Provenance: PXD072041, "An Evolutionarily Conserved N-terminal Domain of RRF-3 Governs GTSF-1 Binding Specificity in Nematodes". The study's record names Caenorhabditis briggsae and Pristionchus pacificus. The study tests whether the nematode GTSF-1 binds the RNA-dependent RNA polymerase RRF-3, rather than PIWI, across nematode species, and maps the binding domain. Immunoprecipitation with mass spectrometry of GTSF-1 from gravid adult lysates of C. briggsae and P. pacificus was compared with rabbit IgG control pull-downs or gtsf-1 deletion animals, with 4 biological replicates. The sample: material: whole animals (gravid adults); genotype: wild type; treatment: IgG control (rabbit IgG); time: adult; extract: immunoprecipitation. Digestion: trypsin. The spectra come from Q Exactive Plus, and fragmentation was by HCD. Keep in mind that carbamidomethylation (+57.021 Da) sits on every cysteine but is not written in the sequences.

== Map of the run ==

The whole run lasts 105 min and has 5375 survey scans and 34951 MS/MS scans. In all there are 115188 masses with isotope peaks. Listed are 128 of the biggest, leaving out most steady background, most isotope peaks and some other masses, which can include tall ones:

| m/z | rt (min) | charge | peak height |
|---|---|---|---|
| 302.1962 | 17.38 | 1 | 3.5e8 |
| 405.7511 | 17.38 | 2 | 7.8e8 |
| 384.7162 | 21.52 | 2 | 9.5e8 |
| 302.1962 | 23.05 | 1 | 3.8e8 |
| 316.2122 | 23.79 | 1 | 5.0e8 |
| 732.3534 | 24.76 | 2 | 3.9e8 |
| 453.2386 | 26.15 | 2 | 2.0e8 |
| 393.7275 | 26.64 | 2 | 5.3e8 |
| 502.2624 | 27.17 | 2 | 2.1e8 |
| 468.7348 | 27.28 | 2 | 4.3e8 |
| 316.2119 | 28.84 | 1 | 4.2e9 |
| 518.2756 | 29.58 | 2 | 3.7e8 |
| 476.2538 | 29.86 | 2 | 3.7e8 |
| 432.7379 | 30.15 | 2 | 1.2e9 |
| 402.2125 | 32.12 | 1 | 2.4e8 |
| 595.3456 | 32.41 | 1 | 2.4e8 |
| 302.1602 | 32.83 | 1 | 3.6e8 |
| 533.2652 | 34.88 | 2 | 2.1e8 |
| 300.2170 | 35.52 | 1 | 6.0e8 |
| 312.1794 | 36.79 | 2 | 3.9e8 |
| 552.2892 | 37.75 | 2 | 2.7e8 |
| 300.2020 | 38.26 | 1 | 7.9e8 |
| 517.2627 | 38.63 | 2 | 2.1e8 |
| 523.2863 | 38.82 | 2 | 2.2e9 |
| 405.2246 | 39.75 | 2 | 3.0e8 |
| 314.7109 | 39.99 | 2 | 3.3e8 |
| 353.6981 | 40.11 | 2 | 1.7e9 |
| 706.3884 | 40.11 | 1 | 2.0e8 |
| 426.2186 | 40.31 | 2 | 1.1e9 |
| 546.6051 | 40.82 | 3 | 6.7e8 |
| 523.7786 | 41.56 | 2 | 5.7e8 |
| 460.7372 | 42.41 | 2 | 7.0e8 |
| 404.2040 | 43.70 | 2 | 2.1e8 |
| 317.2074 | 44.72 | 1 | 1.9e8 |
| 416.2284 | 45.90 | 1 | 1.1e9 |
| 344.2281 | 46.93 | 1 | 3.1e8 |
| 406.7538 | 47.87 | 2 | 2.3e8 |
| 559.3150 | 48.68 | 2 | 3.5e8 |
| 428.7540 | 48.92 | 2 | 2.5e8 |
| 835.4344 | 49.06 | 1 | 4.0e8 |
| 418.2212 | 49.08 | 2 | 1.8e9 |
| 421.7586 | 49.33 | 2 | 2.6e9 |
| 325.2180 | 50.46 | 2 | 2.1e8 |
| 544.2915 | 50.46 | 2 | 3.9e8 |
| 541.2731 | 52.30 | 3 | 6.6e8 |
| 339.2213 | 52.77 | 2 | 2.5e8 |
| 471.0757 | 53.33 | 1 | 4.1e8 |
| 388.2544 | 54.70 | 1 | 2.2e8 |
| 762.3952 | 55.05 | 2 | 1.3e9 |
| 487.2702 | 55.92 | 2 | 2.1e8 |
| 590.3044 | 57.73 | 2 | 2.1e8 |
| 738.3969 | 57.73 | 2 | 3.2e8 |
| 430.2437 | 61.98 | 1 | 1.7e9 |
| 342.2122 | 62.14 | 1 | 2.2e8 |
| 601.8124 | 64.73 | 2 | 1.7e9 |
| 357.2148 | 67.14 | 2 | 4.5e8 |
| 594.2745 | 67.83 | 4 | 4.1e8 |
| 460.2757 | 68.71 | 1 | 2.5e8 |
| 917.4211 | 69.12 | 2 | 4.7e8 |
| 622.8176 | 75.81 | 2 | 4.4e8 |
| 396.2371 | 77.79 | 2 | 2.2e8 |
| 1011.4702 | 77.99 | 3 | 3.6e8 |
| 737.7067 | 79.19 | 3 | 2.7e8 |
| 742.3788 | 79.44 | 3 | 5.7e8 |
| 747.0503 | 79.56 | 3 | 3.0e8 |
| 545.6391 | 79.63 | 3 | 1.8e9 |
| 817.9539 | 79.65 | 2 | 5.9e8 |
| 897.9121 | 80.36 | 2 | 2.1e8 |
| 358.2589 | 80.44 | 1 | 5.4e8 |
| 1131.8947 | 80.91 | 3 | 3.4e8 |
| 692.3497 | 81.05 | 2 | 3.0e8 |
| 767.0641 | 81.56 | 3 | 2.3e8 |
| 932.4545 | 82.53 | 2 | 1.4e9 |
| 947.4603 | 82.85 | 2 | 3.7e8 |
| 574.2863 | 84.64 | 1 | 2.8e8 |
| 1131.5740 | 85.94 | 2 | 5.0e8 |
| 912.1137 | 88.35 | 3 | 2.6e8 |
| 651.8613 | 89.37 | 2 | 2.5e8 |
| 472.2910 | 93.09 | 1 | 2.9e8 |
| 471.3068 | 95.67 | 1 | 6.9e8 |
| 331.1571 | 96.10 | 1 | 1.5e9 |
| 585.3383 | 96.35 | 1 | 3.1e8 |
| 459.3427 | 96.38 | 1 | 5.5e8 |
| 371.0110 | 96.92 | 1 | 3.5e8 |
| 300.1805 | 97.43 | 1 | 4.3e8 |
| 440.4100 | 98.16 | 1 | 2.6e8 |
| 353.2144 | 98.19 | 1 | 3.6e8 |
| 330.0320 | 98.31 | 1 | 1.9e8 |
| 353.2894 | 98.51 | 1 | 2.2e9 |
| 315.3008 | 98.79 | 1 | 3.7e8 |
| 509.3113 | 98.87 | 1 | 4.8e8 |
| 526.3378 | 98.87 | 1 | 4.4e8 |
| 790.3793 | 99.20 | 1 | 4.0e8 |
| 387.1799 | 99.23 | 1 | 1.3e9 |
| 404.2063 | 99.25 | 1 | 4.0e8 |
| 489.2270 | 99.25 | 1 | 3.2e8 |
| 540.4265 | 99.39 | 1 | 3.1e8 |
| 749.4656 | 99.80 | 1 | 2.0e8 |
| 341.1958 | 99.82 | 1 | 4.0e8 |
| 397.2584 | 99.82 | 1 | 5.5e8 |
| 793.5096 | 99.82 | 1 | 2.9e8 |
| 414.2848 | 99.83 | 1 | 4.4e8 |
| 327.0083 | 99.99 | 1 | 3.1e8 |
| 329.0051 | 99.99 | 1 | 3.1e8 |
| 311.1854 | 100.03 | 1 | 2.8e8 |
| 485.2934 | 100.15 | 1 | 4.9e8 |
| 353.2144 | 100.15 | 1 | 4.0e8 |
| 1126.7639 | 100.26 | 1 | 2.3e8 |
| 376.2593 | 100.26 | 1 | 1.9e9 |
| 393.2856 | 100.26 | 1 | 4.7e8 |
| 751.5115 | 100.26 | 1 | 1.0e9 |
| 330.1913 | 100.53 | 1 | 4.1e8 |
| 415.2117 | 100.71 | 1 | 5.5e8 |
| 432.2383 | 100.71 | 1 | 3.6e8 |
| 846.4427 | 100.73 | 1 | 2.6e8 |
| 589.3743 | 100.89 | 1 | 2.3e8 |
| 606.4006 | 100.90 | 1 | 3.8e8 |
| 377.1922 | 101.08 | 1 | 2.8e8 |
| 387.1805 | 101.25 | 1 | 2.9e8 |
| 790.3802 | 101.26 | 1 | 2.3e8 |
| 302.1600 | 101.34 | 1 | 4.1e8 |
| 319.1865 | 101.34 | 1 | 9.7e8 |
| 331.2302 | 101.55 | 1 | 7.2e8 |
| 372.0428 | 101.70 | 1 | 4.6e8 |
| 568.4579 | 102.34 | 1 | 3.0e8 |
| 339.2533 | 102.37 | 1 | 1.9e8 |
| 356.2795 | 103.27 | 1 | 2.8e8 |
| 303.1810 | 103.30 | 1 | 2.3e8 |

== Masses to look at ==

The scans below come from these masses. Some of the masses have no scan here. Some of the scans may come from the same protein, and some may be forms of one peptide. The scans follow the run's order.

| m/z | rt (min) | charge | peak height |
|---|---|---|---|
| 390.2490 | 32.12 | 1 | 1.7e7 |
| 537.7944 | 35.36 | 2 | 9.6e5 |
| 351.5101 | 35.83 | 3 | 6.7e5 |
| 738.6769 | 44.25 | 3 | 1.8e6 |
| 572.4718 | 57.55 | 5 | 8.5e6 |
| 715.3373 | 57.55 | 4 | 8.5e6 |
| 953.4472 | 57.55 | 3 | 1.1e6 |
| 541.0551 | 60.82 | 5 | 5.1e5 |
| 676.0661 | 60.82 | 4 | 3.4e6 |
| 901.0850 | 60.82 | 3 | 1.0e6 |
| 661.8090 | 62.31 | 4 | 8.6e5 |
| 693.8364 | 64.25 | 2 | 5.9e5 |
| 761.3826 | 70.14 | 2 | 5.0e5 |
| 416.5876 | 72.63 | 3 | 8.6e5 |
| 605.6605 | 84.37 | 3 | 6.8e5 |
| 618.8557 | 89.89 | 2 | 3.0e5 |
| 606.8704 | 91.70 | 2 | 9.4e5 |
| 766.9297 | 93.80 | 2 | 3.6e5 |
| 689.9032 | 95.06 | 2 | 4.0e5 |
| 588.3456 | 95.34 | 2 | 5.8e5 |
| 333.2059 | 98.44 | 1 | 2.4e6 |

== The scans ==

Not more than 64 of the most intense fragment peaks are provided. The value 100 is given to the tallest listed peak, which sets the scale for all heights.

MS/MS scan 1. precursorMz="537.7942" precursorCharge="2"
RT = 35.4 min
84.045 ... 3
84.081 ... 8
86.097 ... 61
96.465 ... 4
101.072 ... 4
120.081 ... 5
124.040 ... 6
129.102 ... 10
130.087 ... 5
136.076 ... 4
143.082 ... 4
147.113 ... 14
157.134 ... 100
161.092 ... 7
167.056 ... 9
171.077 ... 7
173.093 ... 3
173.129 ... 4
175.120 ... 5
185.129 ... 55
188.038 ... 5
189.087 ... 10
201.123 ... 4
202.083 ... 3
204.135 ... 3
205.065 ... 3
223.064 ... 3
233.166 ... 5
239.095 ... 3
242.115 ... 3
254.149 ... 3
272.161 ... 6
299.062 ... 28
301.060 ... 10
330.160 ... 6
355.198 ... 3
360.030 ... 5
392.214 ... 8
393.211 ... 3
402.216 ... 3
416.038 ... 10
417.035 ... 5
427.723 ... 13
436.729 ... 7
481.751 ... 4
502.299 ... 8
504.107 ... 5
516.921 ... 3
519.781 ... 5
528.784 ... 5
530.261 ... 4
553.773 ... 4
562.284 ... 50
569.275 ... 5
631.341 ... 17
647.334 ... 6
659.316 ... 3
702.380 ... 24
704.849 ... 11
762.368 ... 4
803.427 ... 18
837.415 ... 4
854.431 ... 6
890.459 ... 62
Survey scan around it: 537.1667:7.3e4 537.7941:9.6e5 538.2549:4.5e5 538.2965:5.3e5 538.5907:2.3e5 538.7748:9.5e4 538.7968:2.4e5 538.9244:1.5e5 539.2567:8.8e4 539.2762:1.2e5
Peaks accounted for: 147.11 is y1 +K; 502.30 is y5; 631.34 is y6 +E; 702.38 is y7 +A; 803.43 is y8 +T; 402.22 is y8(2+); 890.46 is y9 +S; 185.13 is b2 +AL; 272.16 is b3 +S; 129.10 is y1-H2O; 130.09 is y1-NH3; 393.21 is y8-H2O(2+); 436.73 is y9-H2O(2+); 254.15 is b3-H2O; 355.20 is b4-H2O; 157.13 is a2; 528.78 is precursor-H2O(2+); 161.09 is int. ST-CO; 171.08 is int. ST-H2O; 173.09 is int. TA; 173.13 is int. LS-CO; 189.09 is int. ST; 201.12 is int. LS; 84.05 is imm(E-H2O); 84.08 is imm(K-NH3); 86.10 is imm(L/I)
Putative peptide: ALSTAEANAVK, near certain, 99%
Source protein: HECT-type E3 ubiquitin transferase (WBGene00279783, A0A2A6CJI6, Pristionchus pacificus)

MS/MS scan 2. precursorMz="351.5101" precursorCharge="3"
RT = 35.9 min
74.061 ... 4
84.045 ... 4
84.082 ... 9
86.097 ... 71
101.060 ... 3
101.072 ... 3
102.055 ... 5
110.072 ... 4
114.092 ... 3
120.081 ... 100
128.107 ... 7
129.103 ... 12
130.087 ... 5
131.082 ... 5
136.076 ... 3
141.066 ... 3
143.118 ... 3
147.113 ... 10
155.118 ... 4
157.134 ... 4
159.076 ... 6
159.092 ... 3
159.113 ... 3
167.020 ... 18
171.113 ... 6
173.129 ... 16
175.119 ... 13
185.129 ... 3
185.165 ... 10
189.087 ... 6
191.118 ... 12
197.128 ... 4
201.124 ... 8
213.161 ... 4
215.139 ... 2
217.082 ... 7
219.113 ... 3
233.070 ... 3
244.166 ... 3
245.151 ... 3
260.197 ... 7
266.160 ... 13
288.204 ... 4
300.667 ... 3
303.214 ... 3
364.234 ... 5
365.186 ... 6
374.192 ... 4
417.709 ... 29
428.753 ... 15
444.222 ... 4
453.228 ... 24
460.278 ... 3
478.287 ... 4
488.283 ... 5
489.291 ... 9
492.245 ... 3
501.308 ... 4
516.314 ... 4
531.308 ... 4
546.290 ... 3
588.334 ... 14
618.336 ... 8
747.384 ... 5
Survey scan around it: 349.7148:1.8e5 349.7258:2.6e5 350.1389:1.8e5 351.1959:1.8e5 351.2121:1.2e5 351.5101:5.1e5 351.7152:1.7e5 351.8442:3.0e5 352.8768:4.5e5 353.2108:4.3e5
Peaks accounted for: 175.12 is y1 +R; 303.21 is y2 +K; 489.29 is y3 +W; 245.15 is y3(2+); 618.34 is y4 +E; 747.38 is y5 +E; 374.19 is y5(2+); 417.71 is y6(2+) +S; 453.23 is y7(2+) +A; 219.11 is b2 +FA; 300.67 is y4-H2O(2+); 365.19 is y5-H2O(2+); 444.22 is y7-H2O(2+); 191.12 is a2; 84.05 is imm(E-H2O); 84.08 is imm(K-NH3); 102.06 is imm(E); 120.08 is imm(F); 159.09 is imm(W)
Putative peptide: FASEEWKR, near certain, 99%
Source protein: HECT-type E3 ubiquitin transferase (WBGene00279783, A0A2A6CJI6, Pristionchus pacificus)

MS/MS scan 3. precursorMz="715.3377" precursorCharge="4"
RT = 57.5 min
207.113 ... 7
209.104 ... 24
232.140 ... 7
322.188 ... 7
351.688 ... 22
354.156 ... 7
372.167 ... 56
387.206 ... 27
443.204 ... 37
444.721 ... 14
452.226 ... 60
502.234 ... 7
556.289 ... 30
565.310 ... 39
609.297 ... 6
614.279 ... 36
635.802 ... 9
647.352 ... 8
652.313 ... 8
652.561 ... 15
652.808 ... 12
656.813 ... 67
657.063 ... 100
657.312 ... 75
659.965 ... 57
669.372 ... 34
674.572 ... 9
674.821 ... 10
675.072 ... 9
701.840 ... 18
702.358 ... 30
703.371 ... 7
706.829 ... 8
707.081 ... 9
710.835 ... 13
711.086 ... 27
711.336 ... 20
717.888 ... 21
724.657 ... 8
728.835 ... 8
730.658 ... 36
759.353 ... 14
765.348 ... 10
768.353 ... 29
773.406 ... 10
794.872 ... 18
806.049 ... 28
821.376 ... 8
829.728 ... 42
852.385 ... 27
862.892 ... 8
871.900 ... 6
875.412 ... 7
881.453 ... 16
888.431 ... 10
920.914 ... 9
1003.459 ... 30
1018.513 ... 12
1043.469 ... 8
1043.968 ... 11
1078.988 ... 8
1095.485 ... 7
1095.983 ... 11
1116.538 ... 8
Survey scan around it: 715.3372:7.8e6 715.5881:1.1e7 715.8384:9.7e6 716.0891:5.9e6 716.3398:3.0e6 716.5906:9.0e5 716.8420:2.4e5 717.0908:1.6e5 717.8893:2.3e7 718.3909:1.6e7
Peaks accounted for: 232.14 is y2 +GR; 452.23 is y4 +GY; 565.31 is y5 +I; 351.69 is y6(2+) +H; 773.41 is y7 +A; 387.21 is y7(2+); 888.43 is y8 +D; 444.72 is y8(2+); 1003.46 is y9 +D; 502.23 is y9(2+); 1116.54 is y10 +I; 609.30 is y11(2+) +T; 701.84 is y13(2+) +GQ; 759.35 is y14(2+) +N[+0.9840]; 794.87 is y15(2+) +A; 852.39 is y16(2+) +D; 920.91 is y17(2+) +H; 614.28 is y17(3+); 659.97 is y18(3+) +H; 1095.49 is y20(2+) +PD; 730.66 is y20(3+); 768.35 is y21(3+) +L; 806.05 is y22(3+) +I; 829.73 is y23(3+) +A; 875.41 is y24(3+) +H; 656.81 is y24(4+); 674.57 is y25(4+) +A; 372.17 is b3 +YAH; 443.20 is b4 +A; 556.29 is b5 +I; 669.37 is b6 +L; 881.45 is b8 +PD; 1018.51 is b9 +H; 635.80 is b11(2+) +HD; 728.84 is b13(2+) +AN[+0.9840]; 821.38 is b15(2+) +GQ; 871.90 is b16(2+) +T; 1043.47 is b19(2+) +IDD; 1078.99 is b20(2+) +A; 765.35 is b21(3+) +H; 354.16 is b3-H2O; 862.89 is b16-H2O(2+); 207.11 is a2; 710.84 is precursor-H2O(4+); 711.09 is precursor-NH3(4+); 209.10 is int. AH; 322.19 is int. HAI; 657.06 is y24(4+) isotope; 657.31 is y24(4+) 2nd isotope; 674.82 is y25(4+) isotope; 675.07 is y25(4+) 2nd isotope; 711.34 is precursor-NH3(4+) isotope; 1043.97 is b19(2+) isotope; 1095.98 is y20(2+) isotope
Putative peptide: YAHAILPDHHDAN[+0.9840]GQTIDDAHIGYGR, near certain, 99%
Source protein: Uncharacterized protein (WBGene00113968, A0A2A6BKQ8, Pristionchus pacificus)

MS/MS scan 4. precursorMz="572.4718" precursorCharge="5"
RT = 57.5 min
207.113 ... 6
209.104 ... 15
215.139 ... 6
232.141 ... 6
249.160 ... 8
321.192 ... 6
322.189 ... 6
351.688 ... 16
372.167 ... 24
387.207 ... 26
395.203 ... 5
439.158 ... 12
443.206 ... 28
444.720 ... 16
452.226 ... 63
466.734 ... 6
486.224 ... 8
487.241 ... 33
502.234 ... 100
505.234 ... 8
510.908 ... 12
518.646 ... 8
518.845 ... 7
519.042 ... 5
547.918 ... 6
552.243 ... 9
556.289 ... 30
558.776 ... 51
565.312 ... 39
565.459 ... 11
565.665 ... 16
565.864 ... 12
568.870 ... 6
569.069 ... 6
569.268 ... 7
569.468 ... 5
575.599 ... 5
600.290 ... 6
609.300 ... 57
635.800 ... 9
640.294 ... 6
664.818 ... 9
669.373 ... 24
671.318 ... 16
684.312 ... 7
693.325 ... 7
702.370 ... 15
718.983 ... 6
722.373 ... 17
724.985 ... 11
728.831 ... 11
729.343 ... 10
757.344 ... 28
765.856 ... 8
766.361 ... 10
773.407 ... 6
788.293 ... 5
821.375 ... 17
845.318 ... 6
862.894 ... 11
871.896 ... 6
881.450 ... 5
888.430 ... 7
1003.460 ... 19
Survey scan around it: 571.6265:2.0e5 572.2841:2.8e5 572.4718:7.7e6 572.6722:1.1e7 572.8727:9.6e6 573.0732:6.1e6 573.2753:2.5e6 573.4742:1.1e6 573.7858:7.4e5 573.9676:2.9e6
The same neutral mass as scan 3, in a different charge state and at about the same time. Recurring here: scan 3's y6(2+), y7, y7(2+), y8, y8(2+), y9, y9(2+) and y11(2+).
Peaks accounted for: 232.14 is y2 +GR; 395.20 is y3 +Y; 452.23 is y4 +G; 565.31 is y5 +I; 702.37 is y6 +H; 351.69 is y6(2+); 773.41 is y7 +A; 387.21 is y7(2+); 888.43 is y8 +D; 444.72 is y8(2+); 1003.46 is y9 +D; 502.23 is y9(2+); 558.78 is y10(2+) +I; 609.30 is y11(2+) +T; 372.17 is b3 +YAH; 443.21 is b4 +A; 556.29 is b5 +I; 669.37 is b6 +L; 881.45 is b8 +PD; 635.80 is b11(2+) +HHD; 671.32 is b12(2+) +A; 728.83 is b13(2+) +N[+0.9840]; 486.22 is b13(3+); 757.34 is b14(2+) +G; 505.23 is b14(3+); 821.38 is b15(2+) +Q; 547.92 is b15(3+); 871.90 is b16(2+) +T; 600.29 is y11-H2O(2+); 664.82 is y12-NH3(2+); 693.33 is y13-NH3(2+); 862.89 is b16-H2O(2+); 207.11 is a2; 568.87 is precursor-H2O(5+); 569.07 is precursor-NH3(5+); 209.10 is int. AH; 215.14 is int. TI; 322.19 is int. HAI; 439.16 is int. HDAN[+0.9840]; 569.27 is precursor-NH3(5+) isotope; 569.47 is precursor-NH3(5+) 2nd isotope
Putative peptide: YAHAILPDHHDAN[+0.9840]GQTIDDAHIGYGR, very likely, 95%
Source protein: Uncharacterized protein (WBGene00113968, A0A2A6BKQ8, Pristionchus pacificus)

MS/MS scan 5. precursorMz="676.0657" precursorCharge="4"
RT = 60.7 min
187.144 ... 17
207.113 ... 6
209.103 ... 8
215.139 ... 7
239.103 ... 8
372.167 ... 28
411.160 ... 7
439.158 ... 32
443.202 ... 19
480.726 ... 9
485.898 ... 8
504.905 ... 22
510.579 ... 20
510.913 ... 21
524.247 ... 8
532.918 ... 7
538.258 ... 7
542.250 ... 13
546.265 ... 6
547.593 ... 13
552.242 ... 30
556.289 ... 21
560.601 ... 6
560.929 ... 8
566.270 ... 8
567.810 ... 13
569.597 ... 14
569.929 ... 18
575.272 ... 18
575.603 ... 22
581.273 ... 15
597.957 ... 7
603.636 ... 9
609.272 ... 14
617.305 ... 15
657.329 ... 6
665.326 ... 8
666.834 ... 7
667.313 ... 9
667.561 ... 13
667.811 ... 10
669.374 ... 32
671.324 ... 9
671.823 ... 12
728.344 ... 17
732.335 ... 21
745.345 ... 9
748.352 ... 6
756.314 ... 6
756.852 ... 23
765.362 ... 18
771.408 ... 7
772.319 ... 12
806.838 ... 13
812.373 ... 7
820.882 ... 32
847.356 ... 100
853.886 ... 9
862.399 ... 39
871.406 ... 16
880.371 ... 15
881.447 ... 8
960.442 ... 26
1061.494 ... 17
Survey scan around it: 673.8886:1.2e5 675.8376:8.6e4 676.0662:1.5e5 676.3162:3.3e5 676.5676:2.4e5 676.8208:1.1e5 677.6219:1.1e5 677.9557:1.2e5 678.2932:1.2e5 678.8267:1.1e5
Compared with scan 3, this peptide measures about 157.09 Da lighter. The peaks in common include scan 3's b3, b4, b5, b6 and b8.
Peaks accounted for: 239.10 is y2 +YG; 546.27 is y5 +HIG; 617.31 is y6 +A; 732.34 is y7 +D; 847.36 is y8 +D; 960.44 is y9 +I; 480.73 is y9(2+); 1061.49 is y10 +T; 372.17 is b3 +YAH; 443.20 is b4 +A; 556.29 is b5 +I; 669.37 is b6 +L; 881.45 is b8 +PD; 671.32 is b12(2+); 728.34 is b13(2+) +N; 485.90 is b13(3+); 756.85 is b14(2+) +G; 504.91 is b14(3+); 820.88 is b15(2+) +Q; 547.59 is b15(3+); 871.41 is b16(2+) +T; 581.27 is b16(3+); 812.37 is b15-NH3(2+); 862.40 is b16-H2O(2+); 207.11 is a2; 187.14 is int. TI-CO; 209.10 is int. AH; 215.14 is int. TI; 439.16 is int. DDAH; 671.82 is b12(2+) isotope
Putative peptide: YAHAILPDHHDANGQTIDDAHIGYG, near certain, 99%
Source protein: Uncharacterized protein (WBGene00113968, A0A2A6BKQ8, Pristionchus pacificus)

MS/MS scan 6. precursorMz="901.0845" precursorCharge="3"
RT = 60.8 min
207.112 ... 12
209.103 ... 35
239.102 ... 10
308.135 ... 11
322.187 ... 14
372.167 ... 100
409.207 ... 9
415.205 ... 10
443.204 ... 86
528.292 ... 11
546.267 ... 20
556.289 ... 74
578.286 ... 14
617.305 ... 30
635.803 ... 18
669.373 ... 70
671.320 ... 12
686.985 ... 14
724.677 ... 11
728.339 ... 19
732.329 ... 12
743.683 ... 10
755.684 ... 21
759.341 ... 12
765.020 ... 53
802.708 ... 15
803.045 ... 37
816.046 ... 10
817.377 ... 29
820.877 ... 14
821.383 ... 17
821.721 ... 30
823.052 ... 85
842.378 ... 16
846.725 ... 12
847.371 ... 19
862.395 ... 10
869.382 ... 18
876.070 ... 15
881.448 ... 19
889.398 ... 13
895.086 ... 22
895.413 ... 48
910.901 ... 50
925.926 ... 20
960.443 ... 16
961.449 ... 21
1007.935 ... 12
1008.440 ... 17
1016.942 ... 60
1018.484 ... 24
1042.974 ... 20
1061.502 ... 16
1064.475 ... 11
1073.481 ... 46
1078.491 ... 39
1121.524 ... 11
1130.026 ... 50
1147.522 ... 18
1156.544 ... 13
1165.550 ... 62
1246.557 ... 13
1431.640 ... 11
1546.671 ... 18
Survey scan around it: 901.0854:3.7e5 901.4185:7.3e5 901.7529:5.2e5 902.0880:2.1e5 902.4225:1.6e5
Same neutral mass as scan 5, in a different charge state and at about the same time. The peaks in common include scan 5's b13(2+), b15(2+), y2, y5, y6, y7, y9 and y10.
Peaks accounted for: 239.10 is y2 +YG; 409.21 is y4 +IG; 546.27 is y5 +H; 617.31 is y6 +A; 732.33 is y7 +D; 960.44 is y9 +ID; 1061.50 is y10 +T; 1246.56 is y12 +GQ; 1431.64 is y14 +AN; 1546.67 is y15 +D; 842.38 is y16(2+) +H; 910.90 is y17(2+) +H; 1016.94 is y19(2+) +PD; 1073.48 is y20(2+) +L; 1130.03 is y21(2+) +I; 1165.55 is y22(2+) +A; 823.05 is y23(3+) +H; 846.73 is y24(3+) +A; 372.17 is b3 +YAH; 443.20 is b4 +A; 556.29 is b5 +I; 669.37 is b6 +L; 881.45 is b8 +PD; 578.29 is b10(2+) +HH; 635.80 is b11(2+) +D; 671.32 is b12(2+) +A; 728.34 is b13(2+) +N; 820.88 is b15(2+) +GQ; 1042.97 is b19(2+); 1078.49 is b20(2+) +A; 1007.94 is y19-H2O(2+); 1008.44 is y19-NH3(2+); 1064.48 is y20-H2O(2+); 1121.52 is y21-NH3(2+); 1156.54 is y22-H2O(2+); 862.40 is b16-H2O(2+); 207.11 is a2; 415.21 is a4; 528.29 is a5; 895.09 is precursor-H2O(3+); 895.41 is precursor-NH3(3+); 209.10 is int. AH; 322.19 is int. HAI; 821.38 is b15(2+) isotope
Putative peptide: YAHAILPDHHDANGQTIDDAHIGYG, near certain, 99%
Source protein: Uncharacterized protein (WBGene00113968, A0A2A6BKQ8, Pristionchus pacificus)

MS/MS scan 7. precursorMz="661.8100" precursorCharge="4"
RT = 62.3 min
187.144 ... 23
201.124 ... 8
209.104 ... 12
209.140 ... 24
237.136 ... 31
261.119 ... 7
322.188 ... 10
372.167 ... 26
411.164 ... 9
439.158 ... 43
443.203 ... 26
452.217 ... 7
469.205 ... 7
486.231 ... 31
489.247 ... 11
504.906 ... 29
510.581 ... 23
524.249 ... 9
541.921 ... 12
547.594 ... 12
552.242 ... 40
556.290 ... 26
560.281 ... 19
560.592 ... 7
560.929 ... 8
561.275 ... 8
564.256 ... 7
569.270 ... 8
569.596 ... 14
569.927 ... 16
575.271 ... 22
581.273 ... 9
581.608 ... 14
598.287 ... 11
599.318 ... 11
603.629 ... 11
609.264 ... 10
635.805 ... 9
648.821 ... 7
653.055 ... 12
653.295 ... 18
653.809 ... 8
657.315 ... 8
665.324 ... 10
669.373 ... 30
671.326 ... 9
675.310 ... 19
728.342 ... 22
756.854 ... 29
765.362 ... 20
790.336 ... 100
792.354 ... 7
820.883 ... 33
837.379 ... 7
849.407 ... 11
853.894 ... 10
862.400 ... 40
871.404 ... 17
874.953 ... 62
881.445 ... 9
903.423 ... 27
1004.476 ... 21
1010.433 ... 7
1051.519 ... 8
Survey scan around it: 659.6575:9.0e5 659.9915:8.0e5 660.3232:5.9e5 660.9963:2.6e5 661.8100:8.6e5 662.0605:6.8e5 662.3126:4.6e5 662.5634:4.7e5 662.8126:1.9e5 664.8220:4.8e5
Compared with scan 6, the neutral mass is about 57.02 Da lighter. Recurring here: that scan's b4, b5, b6, b8, b11(2+), b12(2+), b13(2+) and b15(2+). Shifted by that mass: scan 6's y5 to 489.25 (y4 here), y6 to 560.28 (y5 here), y7 to 675.31 (y6 here), y9 to 903.42 (y8 here), y10 to 1004.48 (y9 here).
Peaks accounted for: 489.25 is y4; 560.28 is y5 +A; 675.31 is y6 +D; 790.34 is y7 +D; 903.42 is y8 +I; 452.22 is y8(2+); 1004.48 is y9 +T; 372.17 is b3 +YAH; 443.20 is b4 +A; 556.29 is b5 +I; 669.37 is b6 +L; 881.45 is b8 +PD; 635.81 is b11(2+) +HHD; 671.33 is b12(2+) +A; 728.34 is b13(2+) +N; 756.85 is b14(2+) +G; 504.91 is b14(3+); 820.88 is b15(2+) +Q; 547.59 is b15(3+); 871.40 is b16(2+) +T; 581.27 is b16(3+); 657.32 is b18(3+) +ID; 862.40 is b16-H2O(2+); 209.10 is int. AH; 322.19 is int. HAI; 439.16 is int. DDAH; 581.61 is b16(3+) isotope
Putative peptide: YAHAILPDHHDANGQTIDDAHIGY, near certain, 99%
Source protein: Uncharacterized protein (WBGene00113968, A0A2A6BKQ8, Pristionchus pacificus)

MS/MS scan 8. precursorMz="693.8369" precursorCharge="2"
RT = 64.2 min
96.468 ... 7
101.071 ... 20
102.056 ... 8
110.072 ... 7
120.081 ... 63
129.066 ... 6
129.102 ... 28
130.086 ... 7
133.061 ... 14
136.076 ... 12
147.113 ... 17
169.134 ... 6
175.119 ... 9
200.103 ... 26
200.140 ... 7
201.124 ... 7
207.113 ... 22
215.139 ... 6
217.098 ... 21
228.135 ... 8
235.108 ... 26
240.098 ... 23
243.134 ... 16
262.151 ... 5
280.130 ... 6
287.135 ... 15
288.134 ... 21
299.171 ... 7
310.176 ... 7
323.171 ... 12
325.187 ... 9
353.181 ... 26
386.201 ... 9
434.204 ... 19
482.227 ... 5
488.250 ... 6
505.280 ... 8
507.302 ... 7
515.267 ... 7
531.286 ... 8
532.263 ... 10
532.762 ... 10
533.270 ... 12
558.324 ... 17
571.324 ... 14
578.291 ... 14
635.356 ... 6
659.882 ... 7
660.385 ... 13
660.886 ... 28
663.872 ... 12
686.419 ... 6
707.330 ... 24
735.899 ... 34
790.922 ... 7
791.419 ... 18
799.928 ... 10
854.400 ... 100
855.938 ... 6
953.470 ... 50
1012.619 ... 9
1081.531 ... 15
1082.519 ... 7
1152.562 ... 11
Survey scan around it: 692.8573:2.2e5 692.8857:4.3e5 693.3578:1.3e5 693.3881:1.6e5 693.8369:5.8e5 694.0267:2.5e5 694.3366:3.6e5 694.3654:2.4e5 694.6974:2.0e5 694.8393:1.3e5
Peaks accounted for: 175.12 is y1 +R; 262.15 is y2 +S; 578.29 is y5 +NTT; 707.33 is y6 +E; 854.40 is y7 +F; 953.47 is y8 +V; 1081.53 is y9 +Q; 1152.56 is y10 +A; 235.11 is b2 +FS; 434.20 is b4 +AQ; 533.27 is b5 +V; 532.26 is y9-H2O(2+); 217.10 is b2-H2O; 288.13 is b3-H2O; 515.27 is b5-H2O; 207.11 is a2; 505.28 is a5; 200.10 is int. AQ; 200.14 is int. QV-CO; 228.14 is int. QV; 287.14 is int. SAQ; 299.17 is int. AQV; 386.20 is int. SAQV; 101.07 is imm(Q); 102.06 is imm(E); 120.08 is imm(F); 532.76 is y9-H2O(2+) isotope
Putative peptide: FSAQVFENTTSR, near certain, 99%
Source protein: HECT-type E3 ubiquitin transferase (WBGene00279783, A0A2A6CJI6, Pristionchus pacificus)

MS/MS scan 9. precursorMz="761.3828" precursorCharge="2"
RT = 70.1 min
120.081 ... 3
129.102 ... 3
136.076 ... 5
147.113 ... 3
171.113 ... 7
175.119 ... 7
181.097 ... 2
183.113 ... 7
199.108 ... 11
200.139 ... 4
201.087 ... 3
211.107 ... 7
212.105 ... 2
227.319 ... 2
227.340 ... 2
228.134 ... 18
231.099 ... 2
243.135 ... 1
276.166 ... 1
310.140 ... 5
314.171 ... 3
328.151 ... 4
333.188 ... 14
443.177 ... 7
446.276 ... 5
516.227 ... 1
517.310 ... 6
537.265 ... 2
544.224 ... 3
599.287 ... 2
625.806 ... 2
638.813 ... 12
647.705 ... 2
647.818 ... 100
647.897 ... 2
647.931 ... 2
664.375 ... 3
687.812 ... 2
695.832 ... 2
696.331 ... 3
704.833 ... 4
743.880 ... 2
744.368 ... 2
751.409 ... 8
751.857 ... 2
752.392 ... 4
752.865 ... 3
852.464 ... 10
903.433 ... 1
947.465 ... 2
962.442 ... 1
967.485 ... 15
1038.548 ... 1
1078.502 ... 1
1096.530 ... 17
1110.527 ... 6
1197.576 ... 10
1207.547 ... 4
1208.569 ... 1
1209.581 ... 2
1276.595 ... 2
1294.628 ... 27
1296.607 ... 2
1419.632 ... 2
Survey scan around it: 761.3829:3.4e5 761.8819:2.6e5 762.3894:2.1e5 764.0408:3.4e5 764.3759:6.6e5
Peaks accounted for: 175.12 is y1 +R; 276.17 is y2 +T; 333.19 is y3 +G; 446.28 is y4 +I; 517.31 is y5 +A; 664.38 is y6 +F; 751.41 is y7 +S; 852.46 is y8 +T; 967.49 is y9 +D; 1096.53 is y10 +E; 1197.58 is y11 +T; 599.29 is y11(2+); 1294.63 is y12 +P; 647.82 is y12(2+); 704.83 is y13(2+) +N; 228.13 is b2 +LN; 638.81 is y12-H2O(2+); 695.83 is y13-H2O(2+); 696.33 is y13-NH3(2+); 211.11 is b2-NH3; 537.27 is b5-H2O; 200.14 is a2; 752.87 is precursor-NH3(2+); 171.11 is int. IG; 181.10 is int. PT-H2O; 199.11 is int. PT; 212.11 is int. NP; 231.10 is int. TE; 310.14 is int. PTE-H2O; 328.15 is int. PTE; 443.18 is int. PTED; 544.22 is int. PTEDT; 120.08 is imm(F)
Putative peptide: LNPTEDTSFAIGTR, near certain, 99%
Source protein: HECT-type E3 ubiquitin transferase (WBGene00279783, A0A2A6CJI6, Pristionchus pacificus)

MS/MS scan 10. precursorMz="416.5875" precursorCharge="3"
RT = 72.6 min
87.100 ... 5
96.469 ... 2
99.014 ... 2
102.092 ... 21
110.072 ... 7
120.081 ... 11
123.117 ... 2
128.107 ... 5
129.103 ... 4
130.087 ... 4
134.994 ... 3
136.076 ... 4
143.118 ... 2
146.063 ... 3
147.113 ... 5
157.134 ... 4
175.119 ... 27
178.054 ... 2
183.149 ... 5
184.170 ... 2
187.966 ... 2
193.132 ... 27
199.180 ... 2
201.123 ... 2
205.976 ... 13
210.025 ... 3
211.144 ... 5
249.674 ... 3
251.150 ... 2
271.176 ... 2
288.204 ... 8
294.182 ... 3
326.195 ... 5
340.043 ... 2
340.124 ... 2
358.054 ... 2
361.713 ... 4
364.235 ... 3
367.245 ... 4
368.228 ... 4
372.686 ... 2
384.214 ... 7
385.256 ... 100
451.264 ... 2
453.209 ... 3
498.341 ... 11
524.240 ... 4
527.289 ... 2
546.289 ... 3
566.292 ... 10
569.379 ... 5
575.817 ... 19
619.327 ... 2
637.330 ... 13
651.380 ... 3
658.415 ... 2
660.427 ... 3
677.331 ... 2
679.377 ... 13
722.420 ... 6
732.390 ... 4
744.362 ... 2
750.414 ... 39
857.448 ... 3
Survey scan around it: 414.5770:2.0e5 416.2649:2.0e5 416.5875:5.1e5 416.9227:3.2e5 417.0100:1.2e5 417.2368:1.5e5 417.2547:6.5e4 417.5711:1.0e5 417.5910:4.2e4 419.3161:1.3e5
Peaks accounted for: 175.12 is y1 +R; 288.20 is y2 +L; 385.26 is y3 +P; 193.13 is y3(2+); 498.34 is y4 +I; 249.67 is y4(2+); 637.33 is b7; 750.41 is b8 +L; 271.18 is y2-NH3; 367.25 is y3-H2O; 368.23 is y3-NH3; 722.42 is a8; 183.15 is int. PL-CO; 211.14 is int. PL
Putative peptide: VPGSQAPLIPLR, likely, 70%
Source protein: Uncharacterized protein (WBGene00276124, A0A2A6CS92, Pristionchus pacificus), if the peptide is right

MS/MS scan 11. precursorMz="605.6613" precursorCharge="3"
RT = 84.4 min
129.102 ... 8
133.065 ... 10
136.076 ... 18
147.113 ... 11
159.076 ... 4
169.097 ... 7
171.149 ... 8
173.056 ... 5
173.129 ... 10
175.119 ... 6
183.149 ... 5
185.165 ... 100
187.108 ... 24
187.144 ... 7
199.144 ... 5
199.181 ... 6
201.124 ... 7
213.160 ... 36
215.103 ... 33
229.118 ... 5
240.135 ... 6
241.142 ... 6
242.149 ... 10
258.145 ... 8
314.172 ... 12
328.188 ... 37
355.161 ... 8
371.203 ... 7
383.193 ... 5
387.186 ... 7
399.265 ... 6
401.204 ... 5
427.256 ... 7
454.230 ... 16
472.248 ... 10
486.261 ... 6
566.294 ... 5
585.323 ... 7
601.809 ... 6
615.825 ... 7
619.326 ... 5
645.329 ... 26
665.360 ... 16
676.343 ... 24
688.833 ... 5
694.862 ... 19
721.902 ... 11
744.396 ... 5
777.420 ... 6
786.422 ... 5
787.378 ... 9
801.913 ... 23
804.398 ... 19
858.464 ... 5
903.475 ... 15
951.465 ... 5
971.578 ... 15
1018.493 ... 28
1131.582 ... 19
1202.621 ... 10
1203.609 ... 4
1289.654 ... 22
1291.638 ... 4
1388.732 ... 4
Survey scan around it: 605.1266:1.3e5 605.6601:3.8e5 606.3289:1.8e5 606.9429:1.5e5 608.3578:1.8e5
Peaks accounted for: 147.11 is y1 +K; 371.20 is y3 +SH; 472.25 is y4 +T; 619.33 is y5 +F; 676.34 is y6 +G; 804.40 is y7 +Q; 903.48 is y8 +V; 1018.49 is y9 +D; 1131.58 is y10 +L; 566.29 is y10(2+); 1202.62 is y11 +A; 601.81 is y11(2+); 1289.65 is y12 +S; 645.33 is y12(2+); 1388.73 is y13 +V; 694.86 is y13(2+); 744.40 is y14(2+) +V; 801.91 is y15(2+) +D; 858.46 is y16(2+) +I; 213.16 is b2 +VI; 328.19 is b3 +D; 427.26 is b4 +V; 129.10 is y1-H2O; 787.38 is y7-NH3; 185.17 is a2; 159.08 is int. SA; 169.10 is int. VS-H2O; 171.15 is int. VV-CO; 187.11 is int. VS; 199.14 is int. VV; 201.12 is int. ID-CO; 215.10 is int. DV; 229.12 is int. ID; 240.14 is int. VSA-H2O; 258.15 is int. VSA; 314.17 is int. DVV; 387.19 is int. SALD; 401.20 is int. DVVS
Putative peptide: VIDVVSALDVQGFTSHK, near certain, 99%
Source protein: HECT-type E3 ubiquitin transferase (WBGene00279783, A0A2A6CJI6, Pristionchus pacificus)

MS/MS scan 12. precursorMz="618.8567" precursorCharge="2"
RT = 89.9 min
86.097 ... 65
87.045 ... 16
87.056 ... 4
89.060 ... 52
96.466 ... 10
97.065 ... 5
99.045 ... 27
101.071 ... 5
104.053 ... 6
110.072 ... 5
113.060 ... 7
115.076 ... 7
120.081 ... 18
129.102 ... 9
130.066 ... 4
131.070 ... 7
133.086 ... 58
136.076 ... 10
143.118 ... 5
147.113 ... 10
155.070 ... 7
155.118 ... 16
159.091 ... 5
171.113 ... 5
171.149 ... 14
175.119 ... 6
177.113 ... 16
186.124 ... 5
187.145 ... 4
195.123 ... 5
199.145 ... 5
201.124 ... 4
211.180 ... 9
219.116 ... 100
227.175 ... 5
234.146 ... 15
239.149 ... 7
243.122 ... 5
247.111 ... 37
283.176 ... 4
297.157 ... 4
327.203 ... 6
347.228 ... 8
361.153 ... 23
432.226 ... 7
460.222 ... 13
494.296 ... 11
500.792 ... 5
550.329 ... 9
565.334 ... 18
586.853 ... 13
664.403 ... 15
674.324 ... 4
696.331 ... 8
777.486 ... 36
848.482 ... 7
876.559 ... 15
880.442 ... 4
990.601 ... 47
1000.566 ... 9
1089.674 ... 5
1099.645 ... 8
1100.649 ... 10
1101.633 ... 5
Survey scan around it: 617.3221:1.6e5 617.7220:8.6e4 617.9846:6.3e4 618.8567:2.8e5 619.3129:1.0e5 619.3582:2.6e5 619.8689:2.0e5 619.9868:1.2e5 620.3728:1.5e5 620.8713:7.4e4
Peaks accounted for: 147.11 is y1 +K; 234.15 is y2 +S; 347.23 is y3 +L; 494.30 is y4 +F; 565.33 is y5 +A; 664.40 is y6 +V; 777.49 is y7 +L; 876.56 is y8 +V; 990.60 is y9 +N; 1089.67 is y10 +V; 247.11 is b2 +M[+15.9949]V; 361.15 is b3 +N; 460.22 is b4 +V; 129.10 is y1-H2O; 297.16 is b3-CH4SO; 219.12 is a2; 432.23 is a4; 586.85 is precursor-CH4SO(2+); 143.12 is int. VA-CO; 171.11 is int. VA; 201.12 is int. LS; 327.20 is int. NVL; 86.10 is imm(L/I); 87.06 is imm(N); 104.05 is imm(M); 120.08 is imm(F)
Putative peptide: M[+15.9949]VNVLVAFLSK, near certain, 99%
Source protein: HECT-type E3 ubiquitin transferase (WBGene00279783, A0A2A6CJI6, Pristionchus pacificus)

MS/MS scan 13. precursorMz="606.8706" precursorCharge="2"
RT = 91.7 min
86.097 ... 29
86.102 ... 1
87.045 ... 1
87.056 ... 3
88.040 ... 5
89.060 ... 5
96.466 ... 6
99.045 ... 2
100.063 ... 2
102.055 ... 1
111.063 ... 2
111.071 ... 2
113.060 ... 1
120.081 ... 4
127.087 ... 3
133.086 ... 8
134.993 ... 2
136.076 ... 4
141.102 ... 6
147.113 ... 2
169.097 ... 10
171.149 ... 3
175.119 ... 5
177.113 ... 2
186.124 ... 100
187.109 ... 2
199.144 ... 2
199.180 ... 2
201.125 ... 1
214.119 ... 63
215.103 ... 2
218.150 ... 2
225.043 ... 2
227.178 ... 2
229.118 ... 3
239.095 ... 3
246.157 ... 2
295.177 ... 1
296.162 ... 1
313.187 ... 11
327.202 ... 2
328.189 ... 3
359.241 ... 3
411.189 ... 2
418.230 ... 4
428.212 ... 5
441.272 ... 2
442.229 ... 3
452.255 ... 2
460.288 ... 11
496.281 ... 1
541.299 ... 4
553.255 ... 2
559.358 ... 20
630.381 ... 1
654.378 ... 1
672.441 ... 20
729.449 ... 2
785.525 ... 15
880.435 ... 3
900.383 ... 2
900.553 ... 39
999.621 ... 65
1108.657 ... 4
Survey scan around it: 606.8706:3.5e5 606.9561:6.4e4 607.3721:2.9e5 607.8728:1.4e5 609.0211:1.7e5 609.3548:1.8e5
Peaks accounted for: 175.12 is y1 +R; 246.16 is y2 +A; 359.24 is y3 +I; 460.29 is y4 +T; 559.36 is y5 +V; 672.44 is y6 +L; 785.53 is y7 +L; 900.55 is y8 +D; 999.62 is y9 +V; 214.12 is b2 +NV; 313.19 is b3 +V; 428.21 is b4 +D; 541.30 is b5 +L; 654.38 is b6 +L; 295.18 is b3-H2O; 296.16 is b3-NH3; 411.19 is b4-NH3; 87.06 is a1; 186.12 is a2; 171.15 is int. VV-CO; 187.11 is int. VD-CO; 199.14 is int. VV; 201.13 is int. VT; 215.10 is int. VD; 229.12 is int. DL; 328.19 is int. VDL; 441.27 is int. VDLL; 86.10 is imm(L/I); 88.04 is imm(D)
Putative peptide: NVVDLLVTIAR, near certain, 99%
Source protein: HECT-type E3 ubiquitin transferase (WBGene00279783, A0A2A6CJI6, Pristionchus pacificus)

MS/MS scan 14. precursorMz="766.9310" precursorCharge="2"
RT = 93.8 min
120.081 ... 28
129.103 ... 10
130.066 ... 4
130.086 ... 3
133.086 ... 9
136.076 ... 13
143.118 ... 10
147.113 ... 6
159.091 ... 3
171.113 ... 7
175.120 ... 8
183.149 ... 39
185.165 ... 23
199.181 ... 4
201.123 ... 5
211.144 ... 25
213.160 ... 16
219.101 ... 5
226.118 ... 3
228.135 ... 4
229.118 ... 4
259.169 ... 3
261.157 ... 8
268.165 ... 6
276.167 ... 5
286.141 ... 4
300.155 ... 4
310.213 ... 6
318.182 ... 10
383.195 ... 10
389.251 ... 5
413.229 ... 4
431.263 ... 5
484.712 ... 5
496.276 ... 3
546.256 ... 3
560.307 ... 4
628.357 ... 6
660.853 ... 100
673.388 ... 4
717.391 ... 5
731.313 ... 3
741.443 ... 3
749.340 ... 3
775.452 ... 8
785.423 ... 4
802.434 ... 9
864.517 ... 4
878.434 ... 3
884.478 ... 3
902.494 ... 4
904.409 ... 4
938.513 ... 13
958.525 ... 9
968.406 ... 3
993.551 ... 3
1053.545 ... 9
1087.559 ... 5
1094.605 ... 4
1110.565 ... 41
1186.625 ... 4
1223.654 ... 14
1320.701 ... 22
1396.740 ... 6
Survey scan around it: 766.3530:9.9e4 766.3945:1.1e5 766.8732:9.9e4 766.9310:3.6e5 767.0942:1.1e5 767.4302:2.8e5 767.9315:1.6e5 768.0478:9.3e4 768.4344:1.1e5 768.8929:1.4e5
Peaks accounted for: 175.12 is y1 +R; 276.17 is y2 +T; 389.25 is y3 +L; 775.45 is y6 +LCI; 938.51 is y7 +Y; 1053.55 is y8 +D; 1110.57 is y9 +G; 1223.65 is y10 +L; 1320.70 is y11 +P; 660.85 is y11(2+); 717.39 is y12(2+) +L; 213.16 is b2 +VL; 310.21 is b3 +P; 185.17 is a2; 143.12 is int. LG-CO; 171.11 is int. LG; 183.15 is int. LP-CO; 211.14 is int. LP; 268.17 is int. PLG; 286.14 is int. LGD; 383.20 is int. PLGD; 546.26 is int. PLGDY; 136.08 is imm(Y)
Putative peptide: VLPLGDYLCILTR, near certain, 99%
Source protein: HECT-type E3 ubiquitin transferase (WBGene00279783, A0A2A6CJI6, Pristionchus pacificus)

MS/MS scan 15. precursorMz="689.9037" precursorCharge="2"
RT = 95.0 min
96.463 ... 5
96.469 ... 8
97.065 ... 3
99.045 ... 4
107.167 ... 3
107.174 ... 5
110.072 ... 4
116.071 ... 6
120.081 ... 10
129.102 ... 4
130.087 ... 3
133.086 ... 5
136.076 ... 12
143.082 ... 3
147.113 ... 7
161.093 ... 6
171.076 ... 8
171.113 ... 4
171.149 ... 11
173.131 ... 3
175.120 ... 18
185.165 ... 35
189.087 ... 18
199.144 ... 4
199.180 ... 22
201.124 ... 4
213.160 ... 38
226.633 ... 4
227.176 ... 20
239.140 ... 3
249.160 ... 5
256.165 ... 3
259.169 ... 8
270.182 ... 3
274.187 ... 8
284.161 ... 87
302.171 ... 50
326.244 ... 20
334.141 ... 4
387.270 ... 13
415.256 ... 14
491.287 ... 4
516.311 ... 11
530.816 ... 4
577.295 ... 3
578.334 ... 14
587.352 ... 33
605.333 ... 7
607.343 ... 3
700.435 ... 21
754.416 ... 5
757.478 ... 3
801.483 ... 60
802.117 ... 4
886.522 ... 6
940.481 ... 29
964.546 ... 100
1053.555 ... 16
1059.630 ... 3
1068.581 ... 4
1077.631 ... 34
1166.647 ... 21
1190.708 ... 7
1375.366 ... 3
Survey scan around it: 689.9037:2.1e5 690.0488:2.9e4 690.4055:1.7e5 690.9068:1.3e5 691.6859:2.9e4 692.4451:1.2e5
Peaks accounted for: 175.12 is y1 +R; 274.19 is y2 +V; 387.27 is y3 +L; 516.31 is y4 +E; 587.35 is y5 +A; 700.44 is y6 +L; 801.48 is y7 +T; 964.55 is y8 +Y; 1077.63 is y9 +L; 1190.71 is y10 +L; 189.09 is b2 +ST; 302.17 is b3 +L; 415.26 is b4 +L; 171.08 is b2-H2O; 284.16 is b3-H2O; 161.09 is a2; 185.17 is int. LV-CO; 199.18 is int. LL-CO; 213.16 is int. LV; 227.18 is int. LL; 491.29 is int. TLLY; 136.08 is imm(Y)
Putative peptide: STLLYTLAELVR, near certain, 99%
Source protein: HECT-type E3 ubiquitin transferase (WBGene00279783, A0A2A6CJI6, Pristionchus pacificus)

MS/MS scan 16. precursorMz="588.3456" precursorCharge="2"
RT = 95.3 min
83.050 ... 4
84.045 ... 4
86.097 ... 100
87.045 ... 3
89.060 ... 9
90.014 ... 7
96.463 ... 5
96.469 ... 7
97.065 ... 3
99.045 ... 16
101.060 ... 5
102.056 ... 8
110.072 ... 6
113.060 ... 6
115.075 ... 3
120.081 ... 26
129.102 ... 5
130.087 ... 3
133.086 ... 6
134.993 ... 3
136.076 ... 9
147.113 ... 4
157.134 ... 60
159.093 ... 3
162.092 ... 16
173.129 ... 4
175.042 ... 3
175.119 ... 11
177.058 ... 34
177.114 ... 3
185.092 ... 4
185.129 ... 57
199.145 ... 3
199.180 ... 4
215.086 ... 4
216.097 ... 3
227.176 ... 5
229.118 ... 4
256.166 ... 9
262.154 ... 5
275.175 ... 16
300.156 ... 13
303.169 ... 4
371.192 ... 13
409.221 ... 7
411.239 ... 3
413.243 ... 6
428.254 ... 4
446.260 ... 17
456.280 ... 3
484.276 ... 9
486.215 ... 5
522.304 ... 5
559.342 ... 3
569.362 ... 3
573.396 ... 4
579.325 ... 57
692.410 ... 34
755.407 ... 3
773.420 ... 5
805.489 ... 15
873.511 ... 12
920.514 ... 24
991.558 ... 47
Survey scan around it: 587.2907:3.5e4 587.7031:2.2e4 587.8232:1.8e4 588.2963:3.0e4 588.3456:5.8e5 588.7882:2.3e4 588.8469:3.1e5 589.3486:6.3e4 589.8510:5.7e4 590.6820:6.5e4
Peaks accounted for: 175.12 is y1 +R; 262.15 is y2 +S; 409.22 is y3 +F; 522.30 is y4 +L; 579.33 is y5 +G; 692.41 is y6 +L; 805.49 is y7 +L; 920.51 is y8 +D; 991.56 is y9 +A; 185.13 is b2 +AL; 256.17 is b3 +A; 371.19 is b4 +D; 484.28 is b5 +L; 157.13 is a2; 456.28 is a5; 199.18 is int. LL-CO; 227.18 is int. LL; 229.12 is int. DL; 300.16 is int. LAD; 413.24 is int. LADL; 86.10 is imm(L/I); 120.08 is imm(F)
Putative peptide: ALADLLGLFSR, near certain, 99%
Source protein: HECT-type E3 ubiquitin transferase (WBGene00279783, A0A2A6CJI6, Pristionchus pacificus)

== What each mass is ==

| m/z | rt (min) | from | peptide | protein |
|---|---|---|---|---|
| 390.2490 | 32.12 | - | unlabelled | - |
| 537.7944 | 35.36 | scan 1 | ALSTAEANAVK | HECT-type E3 ubiquitin transferase (A0A2A6CJI6) |
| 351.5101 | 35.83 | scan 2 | FASEEWKR | HECT-type E3 ubiquitin transferase (A0A2A6CJI6) |
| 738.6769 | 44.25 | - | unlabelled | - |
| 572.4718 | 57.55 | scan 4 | YAHAILPDHHDAN[+0.9840]GQTIDDAHIGYGR | Uncharacterized protein (A0A2A6BKQ8) |
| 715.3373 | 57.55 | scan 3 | YAHAILPDHHDAN[+0.9840]GQTIDDAHIGYGR | Uncharacterized protein (A0A2A6BKQ8) |
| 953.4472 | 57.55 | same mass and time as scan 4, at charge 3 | YAHAILPDHHDAN[+0.9840]GQTIDDAHIGYGR | Uncharacterized protein (A0A2A6BKQ8) |
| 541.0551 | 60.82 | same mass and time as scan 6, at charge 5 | YAHAILPDHHDANGQTIDDAHIGYG | Uncharacterized protein (A0A2A6BKQ8) |
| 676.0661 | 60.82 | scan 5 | YAHAILPDHHDANGQTIDDAHIGYG | Uncharacterized protein (A0A2A6BKQ8) |
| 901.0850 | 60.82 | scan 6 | YAHAILPDHHDANGQTIDDAHIGYG | Uncharacterized protein (A0A2A6BKQ8) |
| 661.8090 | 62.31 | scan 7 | YAHAILPDHHDANGQTIDDAHIGY | Uncharacterized protein (A0A2A6BKQ8) |
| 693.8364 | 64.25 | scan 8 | FSAQVFENTTSR | HECT-type E3 ubiquitin transferase (A0A2A6CJI6) |
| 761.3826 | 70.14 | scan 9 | LNPTEDTSFAIGTR | HECT-type E3 ubiquitin transferase (A0A2A6CJI6) |
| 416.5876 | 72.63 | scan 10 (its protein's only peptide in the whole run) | VPGSQAPLIPLR (uncertain) | Uncharacterized protein (A0A2A6CS92), if the peptide is right (rests on one peptide) |
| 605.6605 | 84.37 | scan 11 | VIDVVSALDVQGFTSHK | HECT-type E3 ubiquitin transferase (A0A2A6CJI6) |
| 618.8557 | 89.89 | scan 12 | M[+15.9949]VNVLVAFLSK | HECT-type E3 ubiquitin transferase (A0A2A6CJI6) |
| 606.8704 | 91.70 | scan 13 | NVVDLLVTIAR | HECT-type E3 ubiquitin transferase (A0A2A6CJI6) |
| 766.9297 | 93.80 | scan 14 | VLPLGDYLCILTR | HECT-type E3 ubiquitin transferase (A0A2A6CJI6) |
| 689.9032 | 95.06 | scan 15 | STLLYTLAELVR | HECT-type E3 ubiquitin transferase (A0A2A6CJI6) |
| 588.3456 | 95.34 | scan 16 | ALADLLGLFSR | HECT-type E3 ubiquitin transferase (A0A2A6CJI6) |
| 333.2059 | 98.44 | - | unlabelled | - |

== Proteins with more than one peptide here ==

- Scans 1, 2, 8, 9, 11, 12, 13, 14, 15 and 16: 10 peptides of HECT-type E3 ubiquitin transferase (WBGene00279783, A0A2A6CJI6, Pristionchus pacificus). These scans cover residues 97-108, 447-463, 816-828, 1148-1158, 1380-1390, 1628-1635, 1656-1669, 1860-1870, 2113-2124 and 3496-3506 of its 4410 residues.
- Scans 3, 4, 5, 6 and 7: 3 peptides of Uncharacterized protein (WBGene00113968, A0A2A6BKQ8, Pristionchus pacificus). These scans cover residues 302-327 of its 344 residues.